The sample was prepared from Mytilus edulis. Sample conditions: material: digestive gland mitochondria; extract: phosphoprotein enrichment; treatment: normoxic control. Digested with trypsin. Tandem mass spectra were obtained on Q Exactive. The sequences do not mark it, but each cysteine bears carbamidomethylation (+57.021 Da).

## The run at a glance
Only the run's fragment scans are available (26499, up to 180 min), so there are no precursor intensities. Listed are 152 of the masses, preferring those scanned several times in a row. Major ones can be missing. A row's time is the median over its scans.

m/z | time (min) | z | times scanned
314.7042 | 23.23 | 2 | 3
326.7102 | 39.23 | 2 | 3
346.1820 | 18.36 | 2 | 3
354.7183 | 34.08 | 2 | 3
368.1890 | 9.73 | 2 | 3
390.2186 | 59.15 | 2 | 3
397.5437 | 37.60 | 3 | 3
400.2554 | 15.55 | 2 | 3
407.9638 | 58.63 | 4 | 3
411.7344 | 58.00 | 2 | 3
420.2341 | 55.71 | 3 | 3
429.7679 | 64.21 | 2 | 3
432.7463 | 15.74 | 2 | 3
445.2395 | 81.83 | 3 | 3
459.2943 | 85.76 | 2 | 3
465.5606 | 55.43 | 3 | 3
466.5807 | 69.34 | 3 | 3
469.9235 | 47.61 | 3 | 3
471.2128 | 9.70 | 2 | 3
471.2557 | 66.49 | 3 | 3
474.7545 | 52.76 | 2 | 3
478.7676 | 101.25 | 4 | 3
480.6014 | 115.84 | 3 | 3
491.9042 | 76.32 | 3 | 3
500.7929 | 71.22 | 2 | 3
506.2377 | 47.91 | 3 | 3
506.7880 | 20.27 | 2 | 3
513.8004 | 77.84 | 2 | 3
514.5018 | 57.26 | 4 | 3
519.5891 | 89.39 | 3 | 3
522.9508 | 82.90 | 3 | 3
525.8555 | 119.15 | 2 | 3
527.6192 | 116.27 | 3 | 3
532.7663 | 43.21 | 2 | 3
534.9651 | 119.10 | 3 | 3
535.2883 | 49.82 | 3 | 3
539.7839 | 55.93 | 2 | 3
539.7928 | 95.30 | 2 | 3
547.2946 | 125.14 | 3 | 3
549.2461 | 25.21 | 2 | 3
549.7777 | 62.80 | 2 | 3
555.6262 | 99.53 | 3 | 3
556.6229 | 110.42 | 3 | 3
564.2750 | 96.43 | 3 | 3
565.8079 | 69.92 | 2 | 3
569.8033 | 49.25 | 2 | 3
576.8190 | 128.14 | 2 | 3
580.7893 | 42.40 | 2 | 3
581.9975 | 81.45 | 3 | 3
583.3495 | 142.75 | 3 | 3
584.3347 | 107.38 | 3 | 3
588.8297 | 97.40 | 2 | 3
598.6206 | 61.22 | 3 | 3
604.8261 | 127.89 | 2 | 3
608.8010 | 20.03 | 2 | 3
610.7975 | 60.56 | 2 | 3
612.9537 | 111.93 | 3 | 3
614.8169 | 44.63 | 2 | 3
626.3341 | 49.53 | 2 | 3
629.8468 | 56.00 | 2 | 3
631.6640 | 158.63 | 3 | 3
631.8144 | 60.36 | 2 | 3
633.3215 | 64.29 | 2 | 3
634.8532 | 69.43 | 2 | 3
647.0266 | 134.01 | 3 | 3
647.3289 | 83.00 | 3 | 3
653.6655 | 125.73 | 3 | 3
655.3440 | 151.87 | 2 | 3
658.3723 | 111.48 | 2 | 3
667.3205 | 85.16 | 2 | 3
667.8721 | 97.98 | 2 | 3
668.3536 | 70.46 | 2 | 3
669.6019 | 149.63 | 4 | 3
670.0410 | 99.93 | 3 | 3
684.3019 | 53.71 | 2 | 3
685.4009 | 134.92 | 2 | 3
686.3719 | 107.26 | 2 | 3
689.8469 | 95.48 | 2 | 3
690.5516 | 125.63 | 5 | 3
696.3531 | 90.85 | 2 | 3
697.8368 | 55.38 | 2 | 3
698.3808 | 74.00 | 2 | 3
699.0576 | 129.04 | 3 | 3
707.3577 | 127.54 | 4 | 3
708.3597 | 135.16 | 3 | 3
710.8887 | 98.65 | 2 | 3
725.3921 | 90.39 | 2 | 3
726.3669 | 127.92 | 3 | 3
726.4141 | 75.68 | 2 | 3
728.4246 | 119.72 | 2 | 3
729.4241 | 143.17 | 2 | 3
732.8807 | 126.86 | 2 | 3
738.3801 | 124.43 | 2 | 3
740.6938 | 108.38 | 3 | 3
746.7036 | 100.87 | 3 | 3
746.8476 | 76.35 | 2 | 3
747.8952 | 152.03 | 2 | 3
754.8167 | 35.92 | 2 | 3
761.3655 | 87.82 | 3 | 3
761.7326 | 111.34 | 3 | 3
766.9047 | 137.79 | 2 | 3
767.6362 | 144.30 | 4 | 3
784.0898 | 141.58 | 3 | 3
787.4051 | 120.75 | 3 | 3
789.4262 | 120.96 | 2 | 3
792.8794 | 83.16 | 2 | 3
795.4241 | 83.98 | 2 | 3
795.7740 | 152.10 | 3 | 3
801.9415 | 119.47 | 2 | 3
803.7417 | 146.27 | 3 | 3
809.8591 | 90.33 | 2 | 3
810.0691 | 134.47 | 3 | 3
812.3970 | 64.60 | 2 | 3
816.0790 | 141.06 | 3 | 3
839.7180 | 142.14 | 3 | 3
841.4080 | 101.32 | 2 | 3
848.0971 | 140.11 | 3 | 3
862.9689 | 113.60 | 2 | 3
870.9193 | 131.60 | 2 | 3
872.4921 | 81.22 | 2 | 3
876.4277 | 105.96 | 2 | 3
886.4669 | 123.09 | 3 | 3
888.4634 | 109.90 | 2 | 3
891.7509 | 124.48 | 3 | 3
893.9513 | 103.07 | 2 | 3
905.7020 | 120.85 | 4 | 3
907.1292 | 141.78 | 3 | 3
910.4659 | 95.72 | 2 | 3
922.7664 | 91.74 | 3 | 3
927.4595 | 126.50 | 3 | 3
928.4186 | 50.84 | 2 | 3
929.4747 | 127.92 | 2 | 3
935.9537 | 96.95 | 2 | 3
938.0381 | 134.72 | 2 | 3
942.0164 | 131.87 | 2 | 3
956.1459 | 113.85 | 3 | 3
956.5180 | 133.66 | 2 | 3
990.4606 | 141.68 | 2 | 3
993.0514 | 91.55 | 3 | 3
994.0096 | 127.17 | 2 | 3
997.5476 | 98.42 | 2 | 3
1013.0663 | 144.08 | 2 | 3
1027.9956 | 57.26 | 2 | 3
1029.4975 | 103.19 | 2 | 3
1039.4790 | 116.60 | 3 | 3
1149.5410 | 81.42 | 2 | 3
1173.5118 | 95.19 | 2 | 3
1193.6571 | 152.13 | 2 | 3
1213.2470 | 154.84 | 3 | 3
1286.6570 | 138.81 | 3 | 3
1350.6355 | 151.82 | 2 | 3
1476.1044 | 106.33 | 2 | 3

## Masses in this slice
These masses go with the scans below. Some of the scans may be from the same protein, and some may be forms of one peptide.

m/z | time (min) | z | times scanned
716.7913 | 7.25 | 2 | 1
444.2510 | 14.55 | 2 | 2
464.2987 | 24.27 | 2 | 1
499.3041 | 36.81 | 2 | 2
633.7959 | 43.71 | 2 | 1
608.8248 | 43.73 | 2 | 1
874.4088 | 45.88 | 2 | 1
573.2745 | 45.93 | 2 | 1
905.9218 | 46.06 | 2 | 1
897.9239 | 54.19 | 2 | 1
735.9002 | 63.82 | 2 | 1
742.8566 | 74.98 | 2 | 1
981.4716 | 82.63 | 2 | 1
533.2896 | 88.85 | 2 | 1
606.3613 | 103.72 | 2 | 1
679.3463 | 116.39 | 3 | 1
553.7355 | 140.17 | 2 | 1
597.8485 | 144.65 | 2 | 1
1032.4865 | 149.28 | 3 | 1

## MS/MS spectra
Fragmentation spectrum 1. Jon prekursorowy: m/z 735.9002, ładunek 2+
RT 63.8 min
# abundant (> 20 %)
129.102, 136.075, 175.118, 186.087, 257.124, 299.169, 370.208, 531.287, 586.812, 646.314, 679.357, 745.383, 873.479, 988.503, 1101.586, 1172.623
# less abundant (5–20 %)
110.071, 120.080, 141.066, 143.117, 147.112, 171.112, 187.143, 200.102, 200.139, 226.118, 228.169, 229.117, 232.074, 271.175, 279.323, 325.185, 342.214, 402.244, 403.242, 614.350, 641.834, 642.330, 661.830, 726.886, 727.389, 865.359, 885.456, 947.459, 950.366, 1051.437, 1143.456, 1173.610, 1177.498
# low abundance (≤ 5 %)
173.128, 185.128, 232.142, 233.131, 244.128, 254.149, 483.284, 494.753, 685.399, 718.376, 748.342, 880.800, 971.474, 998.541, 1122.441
Possible identities:
1. IGQALDKVDEAVGR - 0.99
Protein: ENPP1_3 (MEDL_11298, A0A8S3QI48)
Fragment ions:
mz,ion
175.118,y1
232.142,y2
402.244,y4
531.287,y5
646.314,y6
745.383,y7
873.479,y8
988.503,y9
494.753,y9++
1101.586,y10
1172.623,y11
586.812,y11++
679.357,y13++
171.112,b2
299.169,b3
370.208,b4
971.474,y9-NH3
641.834,y12-H2O++
642.330,y12-NH3++
143.117,a2
271.175,a3
342.214,a4
726.886,precursor-H2O++
727.389,precursor-NH3++
185.128,internal-AL
186.087,internal-GQ
200.102,internal-QA
228.169,internal-KV
229.117,internal-LD
244.128,internal-DK
257.124,internal-GQA

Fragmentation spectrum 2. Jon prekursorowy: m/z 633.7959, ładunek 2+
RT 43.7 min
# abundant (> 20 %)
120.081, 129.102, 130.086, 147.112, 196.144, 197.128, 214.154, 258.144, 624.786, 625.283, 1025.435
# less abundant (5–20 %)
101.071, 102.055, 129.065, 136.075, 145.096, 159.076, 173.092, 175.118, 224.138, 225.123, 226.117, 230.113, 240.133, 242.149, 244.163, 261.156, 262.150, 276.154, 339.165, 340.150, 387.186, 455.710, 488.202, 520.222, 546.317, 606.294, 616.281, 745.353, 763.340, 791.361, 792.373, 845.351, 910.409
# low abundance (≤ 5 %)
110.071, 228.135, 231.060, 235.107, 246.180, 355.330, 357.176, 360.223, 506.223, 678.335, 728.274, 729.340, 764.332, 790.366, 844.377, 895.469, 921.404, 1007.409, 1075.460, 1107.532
Possible identities:
1. QLDFKDDEEK - 0.99
Protein: NCAM (MEDL_59766, A0A8S3V2J9)
Fragment ions:
mz,ion
147.112,y1
276.154,y2
520.222,y4
763.340,y6
910.409,y7
455.710,y7++
1025.435,y8
242.149,b2
357.176,b3
129.102,y1-H2O
130.086,y1-NH3
258.144,y2-H2O
387.186,y3-H2O
224.138,b2-H2O
225.123,b2-NH3
339.165,b3-H2O
340.150,b3-NH3
844.377,b7-H2O
101.071,a1
214.154,a2
624.786,precursor-H2O++
625.283,precursor-NH3++
231.060,internal-DD
506.223,internal-DFKD
102.055,E immonium
120.081,F immonium

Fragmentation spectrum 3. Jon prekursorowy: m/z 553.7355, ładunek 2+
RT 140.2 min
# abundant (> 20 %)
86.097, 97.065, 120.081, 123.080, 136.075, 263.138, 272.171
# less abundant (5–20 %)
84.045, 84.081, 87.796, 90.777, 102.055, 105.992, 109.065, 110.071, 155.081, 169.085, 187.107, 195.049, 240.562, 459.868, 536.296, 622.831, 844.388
Possible identities: unidentified

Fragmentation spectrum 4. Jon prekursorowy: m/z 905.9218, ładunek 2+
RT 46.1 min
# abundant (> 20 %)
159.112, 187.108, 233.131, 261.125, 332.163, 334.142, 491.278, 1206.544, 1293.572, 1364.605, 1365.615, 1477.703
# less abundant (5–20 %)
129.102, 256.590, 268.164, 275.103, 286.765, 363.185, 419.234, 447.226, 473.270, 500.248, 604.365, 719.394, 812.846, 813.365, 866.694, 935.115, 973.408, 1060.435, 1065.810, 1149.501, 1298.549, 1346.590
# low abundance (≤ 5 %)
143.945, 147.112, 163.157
Possible identities:
1. SVM[Oxidation]LASGGDEEDIKESK - 0.99
Protein: Mitochondrial proton/calcium exchanger protein (MEDL_37658, A0A8S3T1Q3)
Fragment ions:
mz,ion
147.112,y1
363.185,y3
491.278,y4
604.365,y5
719.394,y6
1206.544,y11
1293.572,y12
1364.605,y13
1477.703,y14
187.108,b2
334.142,b3
447.226,b4
129.102,y1-H2O
473.270,y4-H2O
1346.590,y13-H2O
500.248,b5-H2O
159.112,a2
419.234,a4
233.131,internal-M[Oxidation]L-CO
261.125,internal-M[Oxidation]L
332.163,internal-M[Oxidation]LA
1365.615,y13 isotope

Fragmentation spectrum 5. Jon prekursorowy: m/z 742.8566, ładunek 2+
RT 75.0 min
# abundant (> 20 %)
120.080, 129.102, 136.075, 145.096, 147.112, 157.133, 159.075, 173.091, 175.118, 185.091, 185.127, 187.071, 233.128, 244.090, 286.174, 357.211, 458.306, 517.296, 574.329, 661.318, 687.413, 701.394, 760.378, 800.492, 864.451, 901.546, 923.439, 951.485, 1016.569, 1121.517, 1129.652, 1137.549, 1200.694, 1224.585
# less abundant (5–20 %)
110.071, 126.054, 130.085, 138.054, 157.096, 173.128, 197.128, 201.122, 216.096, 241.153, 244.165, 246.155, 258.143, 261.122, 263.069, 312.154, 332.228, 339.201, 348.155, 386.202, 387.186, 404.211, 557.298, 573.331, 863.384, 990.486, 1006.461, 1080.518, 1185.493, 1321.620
Possible identities:
1. TVM[Oxidation]FSMDLGDKPK - 0.90
Protein: TMED2 (MEDL_67900, A0A8S3VIF2)
Fragment ions:
mz,ion
147.112,y1
244.165,y2
990.486,y9
1137.549,y10
201.122,b2
348.155,b3
129.102,y1-H2O
130.085,y1-NH3
173.128,a2
120.080,F immonium

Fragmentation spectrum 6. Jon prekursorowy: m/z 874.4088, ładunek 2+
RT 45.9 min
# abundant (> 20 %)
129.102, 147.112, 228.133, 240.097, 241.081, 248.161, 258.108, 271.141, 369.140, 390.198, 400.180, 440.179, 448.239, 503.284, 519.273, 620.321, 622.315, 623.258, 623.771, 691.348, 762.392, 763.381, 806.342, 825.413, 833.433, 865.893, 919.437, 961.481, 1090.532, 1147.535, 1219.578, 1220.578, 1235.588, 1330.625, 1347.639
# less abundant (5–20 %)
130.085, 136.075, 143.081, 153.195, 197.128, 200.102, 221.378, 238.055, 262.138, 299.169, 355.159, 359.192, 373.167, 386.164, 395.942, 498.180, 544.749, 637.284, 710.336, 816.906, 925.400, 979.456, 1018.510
Possible identities: not identified

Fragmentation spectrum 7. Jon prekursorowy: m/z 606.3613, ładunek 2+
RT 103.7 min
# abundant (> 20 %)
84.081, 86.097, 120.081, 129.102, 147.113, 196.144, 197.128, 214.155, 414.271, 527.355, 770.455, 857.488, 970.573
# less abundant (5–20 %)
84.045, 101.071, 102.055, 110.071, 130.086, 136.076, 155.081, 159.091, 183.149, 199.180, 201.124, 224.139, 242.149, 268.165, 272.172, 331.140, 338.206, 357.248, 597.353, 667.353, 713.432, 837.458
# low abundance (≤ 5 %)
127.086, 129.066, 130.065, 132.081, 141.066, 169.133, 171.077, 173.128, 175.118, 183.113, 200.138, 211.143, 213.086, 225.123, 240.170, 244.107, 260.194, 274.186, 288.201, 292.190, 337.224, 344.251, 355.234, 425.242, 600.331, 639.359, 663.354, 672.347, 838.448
Possible identities:
1. QLLSGWIGPIK - 0.99
Protein: NCAM (MEDL_59766, A0A8S3V2J9)
Fragment ions:
mz,ion
147.113,y1
260.194,y2
357.248,y3
414.271,y4
527.355,y5
713.432,y6
770.455,y7
857.488,y8
970.573,y9
242.149,b2
355.234,b3
129.102,y1-H2O
130.086,y1-NH3
224.139,b2-H2O
225.123,b2-NH3
337.224,b3-H2O
338.206,b3-NH3
425.242,b4-NH3
667.353,b6-H2O
837.458,b8-H2O
838.448,b8-NH3
101.071,a1
214.155,a2
597.353,precursor-H2O++
127.086,internal-GP-CO
155.081,internal-GP
173.128,internal-LS-CO
183.113,internal-LS-H2O
183.149,internal-PI-CO
201.124,internal-LS
211.143,internal-PI
244.107,internal-GW
268.165,internal-IGP
331.140,internal-SGW
84.045,Q-NH3 immonium
84.081,K-NH3 immonium
86.097,L/I immonium
159.091,W immonium

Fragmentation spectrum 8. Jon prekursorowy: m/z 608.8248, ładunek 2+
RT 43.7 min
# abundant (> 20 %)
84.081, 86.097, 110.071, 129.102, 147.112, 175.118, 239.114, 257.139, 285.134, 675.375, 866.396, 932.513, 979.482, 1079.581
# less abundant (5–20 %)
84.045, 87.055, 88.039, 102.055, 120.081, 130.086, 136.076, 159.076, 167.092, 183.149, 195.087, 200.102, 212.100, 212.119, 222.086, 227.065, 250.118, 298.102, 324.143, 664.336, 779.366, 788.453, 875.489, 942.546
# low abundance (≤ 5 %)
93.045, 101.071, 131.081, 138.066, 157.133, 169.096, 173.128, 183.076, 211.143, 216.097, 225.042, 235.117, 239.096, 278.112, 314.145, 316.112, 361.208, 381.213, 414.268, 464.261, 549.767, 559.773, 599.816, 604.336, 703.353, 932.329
Possible identities:
1. HFGSIASTQIR - 0.99
Protein: FAF1 (MEDL_24155, A0A8S3RP21)
Fragment ions:
mz,ion
175.118,y1
604.336,y5
675.375,y6
788.453,y7
875.489,y8
932.513,y9
1079.581,y10
285.134,b2
324.143,b3-H2O
257.139,a2
599.816,precursor-H2O++
131.081,internal-AS-CO
159.076,internal-AS
84.045,Q-NH3 immonium
86.097,L/I immonium
101.071,Q immonium
110.071,H immonium
120.081,F immonium
Looks chimeric with: THLSDAEFAAR (2+), giving b2 239.114, y4 464.261, y6 664.336, y7 779.366, y8 866.396, y9 979.482

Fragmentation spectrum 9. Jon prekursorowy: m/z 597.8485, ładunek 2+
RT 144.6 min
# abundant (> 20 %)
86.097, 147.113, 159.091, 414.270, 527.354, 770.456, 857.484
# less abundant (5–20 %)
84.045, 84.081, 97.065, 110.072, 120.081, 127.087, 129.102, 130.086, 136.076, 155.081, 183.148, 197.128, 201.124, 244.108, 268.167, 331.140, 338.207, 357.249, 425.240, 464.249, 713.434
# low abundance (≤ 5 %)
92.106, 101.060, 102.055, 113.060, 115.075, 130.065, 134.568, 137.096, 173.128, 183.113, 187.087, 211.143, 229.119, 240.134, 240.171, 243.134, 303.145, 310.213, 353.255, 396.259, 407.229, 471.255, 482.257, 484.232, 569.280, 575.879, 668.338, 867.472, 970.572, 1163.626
Against scan 7, the neutral mass is about 17.03 Da lighter. Recurring here: scan 7's y1, y3, y4, y5, y6, y7, y8 and y9. Moved by the same mass: that scan's b3 to 338.207.
Possible identities:
1. [Gln->pyro-Glu]-QLLSGWIGPIK - 0.99
Protein: NCAM (MEDL_59766, A0A8S3V2J9)
Fragment ions:
mz,ion
147.113,y1
357.249,y3
414.270,y4
527.354,y5
713.434,y6
770.456,y7
857.484,y8
970.572,y9
338.207,b3
425.240,b4
482.257,b5
668.338,b6
129.102,y1-H2O
130.086,y1-NH3
396.259,y4-H2O
407.229,b4-H2O
464.249,b5-H2O
84.045,a1
197.128,a2
310.213,a3
127.087,internal-GP-CO
155.081,internal-GP
173.128,internal-LS-CO
183.113,internal-LS-H2O
183.148,internal-PI-CO
201.124,internal-LS
211.143,internal-PI
244.108,internal-GW
268.167,internal-IGP
331.140,internal-SGW
84.081,K-NH3 immonium
86.097,L/I immonium
159.091,W immonium

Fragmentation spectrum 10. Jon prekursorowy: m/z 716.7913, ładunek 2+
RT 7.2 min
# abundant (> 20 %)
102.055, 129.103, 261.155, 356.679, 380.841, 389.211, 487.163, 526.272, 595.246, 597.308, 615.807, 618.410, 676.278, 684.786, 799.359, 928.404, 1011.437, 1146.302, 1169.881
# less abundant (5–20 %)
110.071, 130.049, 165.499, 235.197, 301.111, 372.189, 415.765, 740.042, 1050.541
Possible identities:
1. GGENM[Oxidation]ESDAHQNK - 0.99
Protein: TMED2 (MEDL_67900, A0A8S3VIF2)
Fragment ions:
mz,ion
261.155,y2
389.211,y3
526.272,y4
597.308,y5
799.359,y7
928.404,y8
595.246,y10++
129.103,y1-H2O
372.189,y3-NH3
487.163,b5-H2O
684.786,precursor-CH4SO++
301.111,internal-GEN
102.055,E immonium
110.071,H immonium

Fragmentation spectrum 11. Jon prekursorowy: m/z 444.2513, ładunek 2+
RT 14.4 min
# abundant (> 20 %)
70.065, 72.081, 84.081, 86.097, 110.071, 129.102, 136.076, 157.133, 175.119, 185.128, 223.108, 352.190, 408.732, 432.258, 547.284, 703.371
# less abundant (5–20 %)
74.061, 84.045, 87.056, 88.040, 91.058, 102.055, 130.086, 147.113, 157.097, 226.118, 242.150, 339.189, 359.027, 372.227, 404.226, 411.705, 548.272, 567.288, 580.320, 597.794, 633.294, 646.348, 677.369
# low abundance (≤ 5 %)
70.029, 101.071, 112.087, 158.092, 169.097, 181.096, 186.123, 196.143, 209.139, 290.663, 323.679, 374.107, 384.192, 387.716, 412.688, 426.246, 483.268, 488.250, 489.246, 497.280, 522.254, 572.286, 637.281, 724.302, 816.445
Possible identities:
1. ALGVDKER - 0.99
Protein: Mitochondrial proton/calcium exchanger protein (MEDL_37658, A0A8S3T1Q3)
Fragment ions:
mz,ion
175.119,y1
432.258,y3
547.284,y4
646.348,y5
323.679,y5++
703.371,y6
352.190,y6++
408.732,y7++
185.128,b2
242.150,b3
158.092,y1-NH3
157.133,a2
129.102,internal-GV-CO
157.097,internal-GV
72.081,V immonium
84.045,E-H2O immonium
84.081,K-NH3 immonium
86.097,L/I immonium
88.040,D immonium
102.055,E immonium
112.087,R-NH3 immonium

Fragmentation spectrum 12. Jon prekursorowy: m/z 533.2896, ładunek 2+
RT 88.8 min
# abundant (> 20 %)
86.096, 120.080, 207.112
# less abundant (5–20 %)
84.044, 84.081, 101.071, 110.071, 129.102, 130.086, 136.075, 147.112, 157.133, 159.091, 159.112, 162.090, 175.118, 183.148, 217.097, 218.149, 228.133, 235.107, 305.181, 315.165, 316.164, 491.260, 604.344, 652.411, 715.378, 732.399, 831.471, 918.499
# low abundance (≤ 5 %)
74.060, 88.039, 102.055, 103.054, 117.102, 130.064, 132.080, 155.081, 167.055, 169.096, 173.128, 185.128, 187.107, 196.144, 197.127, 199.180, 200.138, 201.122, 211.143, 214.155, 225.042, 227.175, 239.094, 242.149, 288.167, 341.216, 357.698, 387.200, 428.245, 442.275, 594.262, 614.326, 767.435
Possible identities:
1. FSVQIWSAK - 0.99
Protein: FAAH2 (MEDL_12711, A0A8S3QMI2)
Fragment ions:
mz,ion
147.112,y1
218.149,y2
305.181,y3
491.260,y4
604.344,y5
732.399,y6
831.471,y7
918.499,y8
235.107,b2
129.102,y1-H2O
130.086,y1-NH3
200.138,y2-H2O
201.122,y2-NH3
715.378,y6-NH3
357.698,y6-H2O++
217.097,b2-H2O
316.164,b3-H2O
207.112,a2
159.112,internal-SV-CO
169.096,internal-SV-H2O
187.107,internal-SV
214.155,internal-QI-CO
228.133,internal-VQ
242.149,internal-QI
315.165,internal-SVQ
341.216,internal-VQI
387.200,internal-IWS
84.044,Q-NH3 immonium
84.081,K-NH3 immonium
86.096,L/I immonium
101.071,Q immonium
120.080,F immonium
159.091,W immonium

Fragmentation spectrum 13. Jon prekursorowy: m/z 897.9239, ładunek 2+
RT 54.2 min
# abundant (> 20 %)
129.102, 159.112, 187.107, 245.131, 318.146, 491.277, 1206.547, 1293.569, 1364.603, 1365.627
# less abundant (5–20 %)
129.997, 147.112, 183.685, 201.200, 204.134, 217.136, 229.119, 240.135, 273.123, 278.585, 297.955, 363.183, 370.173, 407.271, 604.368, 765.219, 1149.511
Compared with scan 4, this peptide measures about 16.00 Da lighter. The peaks in common include that scan's b2, y1, y3, y4, y5, y11, y12 and y13. Moved by the same mass: that scan's b3 to 318.146.
Possible identities:
1. SVMLASGGDEEDIKESK - 0.99
Protein: Mitochondrial proton/calcium exchanger protein (MEDL_37658, A0A8S3T1Q3)
Fragment ions:
mz,ion
147.112,y1
363.183,y3
491.277,y4
604.368,y5
1149.511,y10
1206.547,y11
1293.569,y12
1364.603,y13
187.107,b2
318.146,b3
129.102,y1-H2O
159.112,a2
217.136,internal-ML-CO
229.119,internal-DI
245.131,internal-ML

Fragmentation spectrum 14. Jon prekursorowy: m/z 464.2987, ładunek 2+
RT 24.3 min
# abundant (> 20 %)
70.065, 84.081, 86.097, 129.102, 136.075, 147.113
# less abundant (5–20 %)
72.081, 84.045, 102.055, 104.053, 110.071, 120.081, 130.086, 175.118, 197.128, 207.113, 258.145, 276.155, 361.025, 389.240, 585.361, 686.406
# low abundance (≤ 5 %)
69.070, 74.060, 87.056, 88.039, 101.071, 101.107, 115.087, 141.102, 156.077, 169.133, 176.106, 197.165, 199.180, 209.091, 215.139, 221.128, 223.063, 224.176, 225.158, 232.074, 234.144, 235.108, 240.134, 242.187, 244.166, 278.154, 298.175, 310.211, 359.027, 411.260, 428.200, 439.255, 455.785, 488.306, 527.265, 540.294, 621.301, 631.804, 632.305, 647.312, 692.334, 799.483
Possible identities:
1. KLTPVIEK - 0.99
Protein: ENPP1_3 (MEDL_11298, A0A8S3QI48)
Fragment ions:
mz,ion
147.113,y1
276.155,y2
389.240,y3
488.306,y4
585.361,y5
686.406,y6
799.483,y7
242.187,b2
129.102,y1-H2O
130.086,y1-NH3
258.145,y2-H2O
224.176,b2-H2O
225.158,b2-NH3
101.107,a1
455.785,precursor-NH3++
298.175,internal-TPV
310.211,internal-PVI
411.260,internal-LTPV
439.255,internal-PVIE
70.065,P immonium
72.081,V immonium
74.060,T immonium
84.045,E-H2O immonium
84.081,K-NH3 immonium
86.097,L/I immonium
102.055,E immonium

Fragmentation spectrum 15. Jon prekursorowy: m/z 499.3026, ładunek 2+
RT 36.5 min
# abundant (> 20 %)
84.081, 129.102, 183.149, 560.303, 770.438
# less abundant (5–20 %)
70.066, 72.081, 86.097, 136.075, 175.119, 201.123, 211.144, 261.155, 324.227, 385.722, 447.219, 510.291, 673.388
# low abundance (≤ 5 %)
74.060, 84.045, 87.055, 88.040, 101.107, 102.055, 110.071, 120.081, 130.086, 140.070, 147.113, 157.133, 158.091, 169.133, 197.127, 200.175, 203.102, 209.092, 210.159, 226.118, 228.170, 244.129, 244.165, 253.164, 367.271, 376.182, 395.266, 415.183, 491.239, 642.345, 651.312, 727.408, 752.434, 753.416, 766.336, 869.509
Possible identities:
1. KVPLLADNK - 0.90
Protein: NCAM (MEDL_59766, A0A8S3V2J9)
Fragment ions:
mz,ion
147.113,y1
261.155,y2
376.182,y3
447.219,y4
560.303,y5
673.388,y6
770.438,y7
385.722,y7++
869.509,y8
228.170,b2
129.102,y1-H2O
130.086,y1-NH3
244.129,y2-NH3
752.434,y7-H2O
753.416,y7-NH3
210.159,b2-H2O
211.144,b2-NH3
101.107,a1
200.175,a2
169.133,internal-VP-CO
197.127,internal-VP
324.227,internal-PLL
395.266,internal-PLLA
510.291,internal-PLLAD
70.066,P immonium
72.081,V immonium
84.081,K-NH3 immonium
86.097,L/I immonium
87.055,N immonium
88.040,D immonium

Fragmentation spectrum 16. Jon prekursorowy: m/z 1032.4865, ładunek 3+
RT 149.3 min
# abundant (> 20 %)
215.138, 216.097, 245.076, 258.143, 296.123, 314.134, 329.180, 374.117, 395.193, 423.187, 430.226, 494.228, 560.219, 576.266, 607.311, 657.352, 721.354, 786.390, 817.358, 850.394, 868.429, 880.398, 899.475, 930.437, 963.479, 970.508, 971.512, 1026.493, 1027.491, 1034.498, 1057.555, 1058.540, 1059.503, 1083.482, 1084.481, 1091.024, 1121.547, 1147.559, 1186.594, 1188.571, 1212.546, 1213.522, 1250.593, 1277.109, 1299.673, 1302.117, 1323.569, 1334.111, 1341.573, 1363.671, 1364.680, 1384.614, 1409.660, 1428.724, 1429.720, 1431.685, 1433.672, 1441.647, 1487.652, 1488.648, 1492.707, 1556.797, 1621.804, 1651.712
Possible identities:
1. TLNTDEELSDEDLKEIESAIENIAM[Oxidation]EK - 0.99
Protein: Mitochondrial proton/calcium exchanger protein (MEDL_37658, A0A8S3T1Q3)
Fragment ions:
mz,ion
423.187,y3
494.228,y4
607.311,y5
721.354,y6
850.394,y7
963.479,y8
1034.498,y9
1121.547,y10
1250.593,y11
1363.671,y12
1492.707,y13
215.138,b2
329.180,b3
430.226,b4
258.143,y2-H2O
657.352,y6-CH4SO
899.475,y8-CH4SO
1057.555,y10-CH4SO
1186.594,y11-CH4SO
1299.673,y12-CH4SO
1428.724,y13-CH4SO
1026.493,precursor-H2O+++
374.117,internal-DEE
1364.680,y12 isotope
1429.720,y13-CH4SO isotope

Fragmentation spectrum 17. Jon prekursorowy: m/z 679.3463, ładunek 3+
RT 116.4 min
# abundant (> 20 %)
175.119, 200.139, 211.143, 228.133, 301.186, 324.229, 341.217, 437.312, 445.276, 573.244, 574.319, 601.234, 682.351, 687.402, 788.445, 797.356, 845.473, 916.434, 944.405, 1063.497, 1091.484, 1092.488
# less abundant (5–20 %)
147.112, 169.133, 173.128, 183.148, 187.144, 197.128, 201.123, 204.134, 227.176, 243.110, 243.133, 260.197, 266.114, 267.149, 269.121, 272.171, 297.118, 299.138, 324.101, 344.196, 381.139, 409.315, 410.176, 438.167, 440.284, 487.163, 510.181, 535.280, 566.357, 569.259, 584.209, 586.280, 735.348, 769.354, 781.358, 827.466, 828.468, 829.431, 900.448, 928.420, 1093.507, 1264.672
Possible identities:
1. YGENHPVFFVGTLENALK selected as M+1 - 0.99
Protein: FAF1 (MEDL_24155, A0A8S3RP21)
Fragment ions:
mz,ion
147.112,y1
260.197,y2
445.276,y4
574.319,y5
687.402,y6
788.445,y7
845.473,y8
601.234,b5
797.356,b7
1091.484,b9
827.466,y8-H2O
584.209,b5-NH3
573.244,a5
1063.497,a9
344.196,internal-PVF
828.468,y8-H2O isotope
1092.488,b9 isotope

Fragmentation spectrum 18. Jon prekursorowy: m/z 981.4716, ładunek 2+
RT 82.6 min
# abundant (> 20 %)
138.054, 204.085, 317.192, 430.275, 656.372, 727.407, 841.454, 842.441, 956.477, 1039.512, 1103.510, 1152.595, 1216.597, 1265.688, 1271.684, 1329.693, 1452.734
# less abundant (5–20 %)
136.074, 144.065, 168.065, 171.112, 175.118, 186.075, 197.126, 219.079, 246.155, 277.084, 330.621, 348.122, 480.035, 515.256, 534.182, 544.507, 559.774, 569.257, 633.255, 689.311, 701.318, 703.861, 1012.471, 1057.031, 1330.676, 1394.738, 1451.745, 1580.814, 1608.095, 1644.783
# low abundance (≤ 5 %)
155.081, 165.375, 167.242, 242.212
Possible identities:
1. VAM[Oxidation]EGELLM[Oxidation]DNAPEIAAR - 0.99
Protein: Mitochondrial proton/calcium exchanger protein (MEDL_37658, A0A8S3T1Q3)
Fragment ions:
mz,ion
175.118,y1
246.155,y2
317.192,y3
430.275,y4
656.372,y6
727.407,y7
841.454,y8
956.477,y9
1103.510,y10
1216.597,y11
1329.693,y12
1644.783,y15
171.112,b2
633.255,b6
1039.512,y10-CH4SO
1152.595,y11-CH4SO
1265.688,y12-CH4SO
1451.745,y14-CH4SO
569.257,b6-CH4SO
219.079,internal-AM[Oxidation]
277.084,internal-M[Oxidation]E
348.122,internal-AM[Oxidation]E

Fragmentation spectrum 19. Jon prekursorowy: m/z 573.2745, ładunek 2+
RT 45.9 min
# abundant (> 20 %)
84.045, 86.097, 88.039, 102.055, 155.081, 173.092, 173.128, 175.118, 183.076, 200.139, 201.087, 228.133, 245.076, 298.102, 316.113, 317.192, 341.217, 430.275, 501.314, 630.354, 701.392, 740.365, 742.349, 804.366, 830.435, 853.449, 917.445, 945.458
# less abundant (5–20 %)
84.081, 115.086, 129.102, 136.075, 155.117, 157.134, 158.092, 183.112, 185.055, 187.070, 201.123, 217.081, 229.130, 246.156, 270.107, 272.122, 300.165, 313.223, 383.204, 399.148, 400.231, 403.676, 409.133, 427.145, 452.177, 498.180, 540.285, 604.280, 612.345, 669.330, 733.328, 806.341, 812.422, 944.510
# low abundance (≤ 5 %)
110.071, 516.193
Possible identities:
1. EADEAEAIAAR - 0.99
Protein: Mitochondrial proton/calcium exchanger protein (MEDL_37658, A0A8S3T1Q3)
Fragment ions:
mz,ion
175.118,y1
246.156,y2
317.192,y3
430.275,y4
501.314,y5
630.354,y6
701.392,y7
830.435,y8
945.458,y9
201.087,b2
316.113,b3
516.193,b5
158.092,y1-NH3
229.130,y2-NH3
300.165,y3-NH3
612.345,y6-H2O
812.422,y8-H2O
183.076,b2-H2O
298.102,b3-H2O
427.145,b4-H2O
498.180,b5-H2O
102.055,a1
173.092,a2
187.070,internal-AD
217.081,internal-DE-CO
245.076,internal-DE
272.122,internal-AEA
84.045,E-H2O immonium
86.097,L/I immonium
88.039,D immonium

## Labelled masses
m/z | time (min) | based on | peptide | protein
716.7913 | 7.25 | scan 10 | GGENM[Oxidation]ESDAHQNK | TMED2 (A0A8S3VIF2)
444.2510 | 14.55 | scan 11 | ALGVDKER | Mitochondrial proton/calcium exchanger protein (A0A8S3T1Q3)
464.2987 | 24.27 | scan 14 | KLTPVIEK | ENPP1_3 (A0A8S3QI48)
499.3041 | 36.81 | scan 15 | KVPLLADNK | NCAM (A0A8S3V2J9)
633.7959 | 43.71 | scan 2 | QLDFKDDEEK | NCAM (A0A8S3V2J9)
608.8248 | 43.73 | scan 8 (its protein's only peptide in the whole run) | HFGSIASTQIR | FAF1 (A0A8S3RP21) (rests on one peptide)
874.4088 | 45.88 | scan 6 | unknown | -
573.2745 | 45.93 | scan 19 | EADEAEAIAAR | Mitochondrial proton/calcium exchanger protein (A0A8S3T1Q3)
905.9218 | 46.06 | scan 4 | SVM[Oxidation]LASGGDEEDIKESK | Mitochondrial proton/calcium exchanger protein (A0A8S3T1Q3)
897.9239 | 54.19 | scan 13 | SVMLASGGDEEDIKESK | Mitochondrial proton/calcium exchanger protein (A0A8S3T1Q3)
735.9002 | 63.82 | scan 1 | IGQALDKVDEAVGR | ENPP1_3 (A0A8S3QI48)
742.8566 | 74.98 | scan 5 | TVM[Oxidation]FSMDLGDKPK | TMED2 (A0A8S3VIF2)
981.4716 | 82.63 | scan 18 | VAM[Oxidation]EGELLM[Oxidation]DNAPEIAAR | Mitochondrial proton/calcium exchanger protein (A0A8S3T1Q3)
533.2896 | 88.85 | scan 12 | FSVQIWSAK | FAAH2 (A0A8S3QMI2)
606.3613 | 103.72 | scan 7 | QLLSGWIGPIK | NCAM (A0A8S3V2J9)
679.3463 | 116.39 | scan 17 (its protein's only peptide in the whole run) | YGENHPVFFVGTLENALK selected as M+1 | FAF1 (A0A8S3RP21) (rests on one peptide)
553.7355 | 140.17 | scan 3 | unknown | -
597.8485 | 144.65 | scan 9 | [Gln->pyro-Glu]-QLLSGWIGPIK | NCAM (A0A8S3V2J9)
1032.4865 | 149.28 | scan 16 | TLNTDEELSDEDLKEIESAIENIAM[Oxidation]EK | Mitochondrial proton/calcium exchanger protein (A0A8S3T1Q3)

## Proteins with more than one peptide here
- Scans 1 and 14: 2 peptides of ENPP1_3 (MEDL_11298, A0A8S3QI48). These scans cover residues 794-801 and 1632-1645 of its 2669 residues.
- Scans 2, 7, 9 and 15: 3 peptides of NCAM (MEDL_59766, A0A8S3V2J9). These scans cover residues 201-211 and 597-615 of its 681 residues.
- Scans 4, 11, 13, 16, 18 and 19: 5 peptides of Mitochondrial proton/calcium exchanger protein (MEDL_37658, A0A8S3T1Q3). These scans cover residues 350-357, 462-490, 497-523 and 551-567 of its 744 residues.
- Scans 5 and 10: 2 peptides of TMED2 (MEDL_67900, A0A8S3VIF2). These scans cover residues 108-133 of its 205 residues.
- Scans 8 and 17: 2 peptides of FAF1 (MEDL_24155, A0A8S3RP21). These scans cover residues 374-391 and 460-470 of its 599 residues.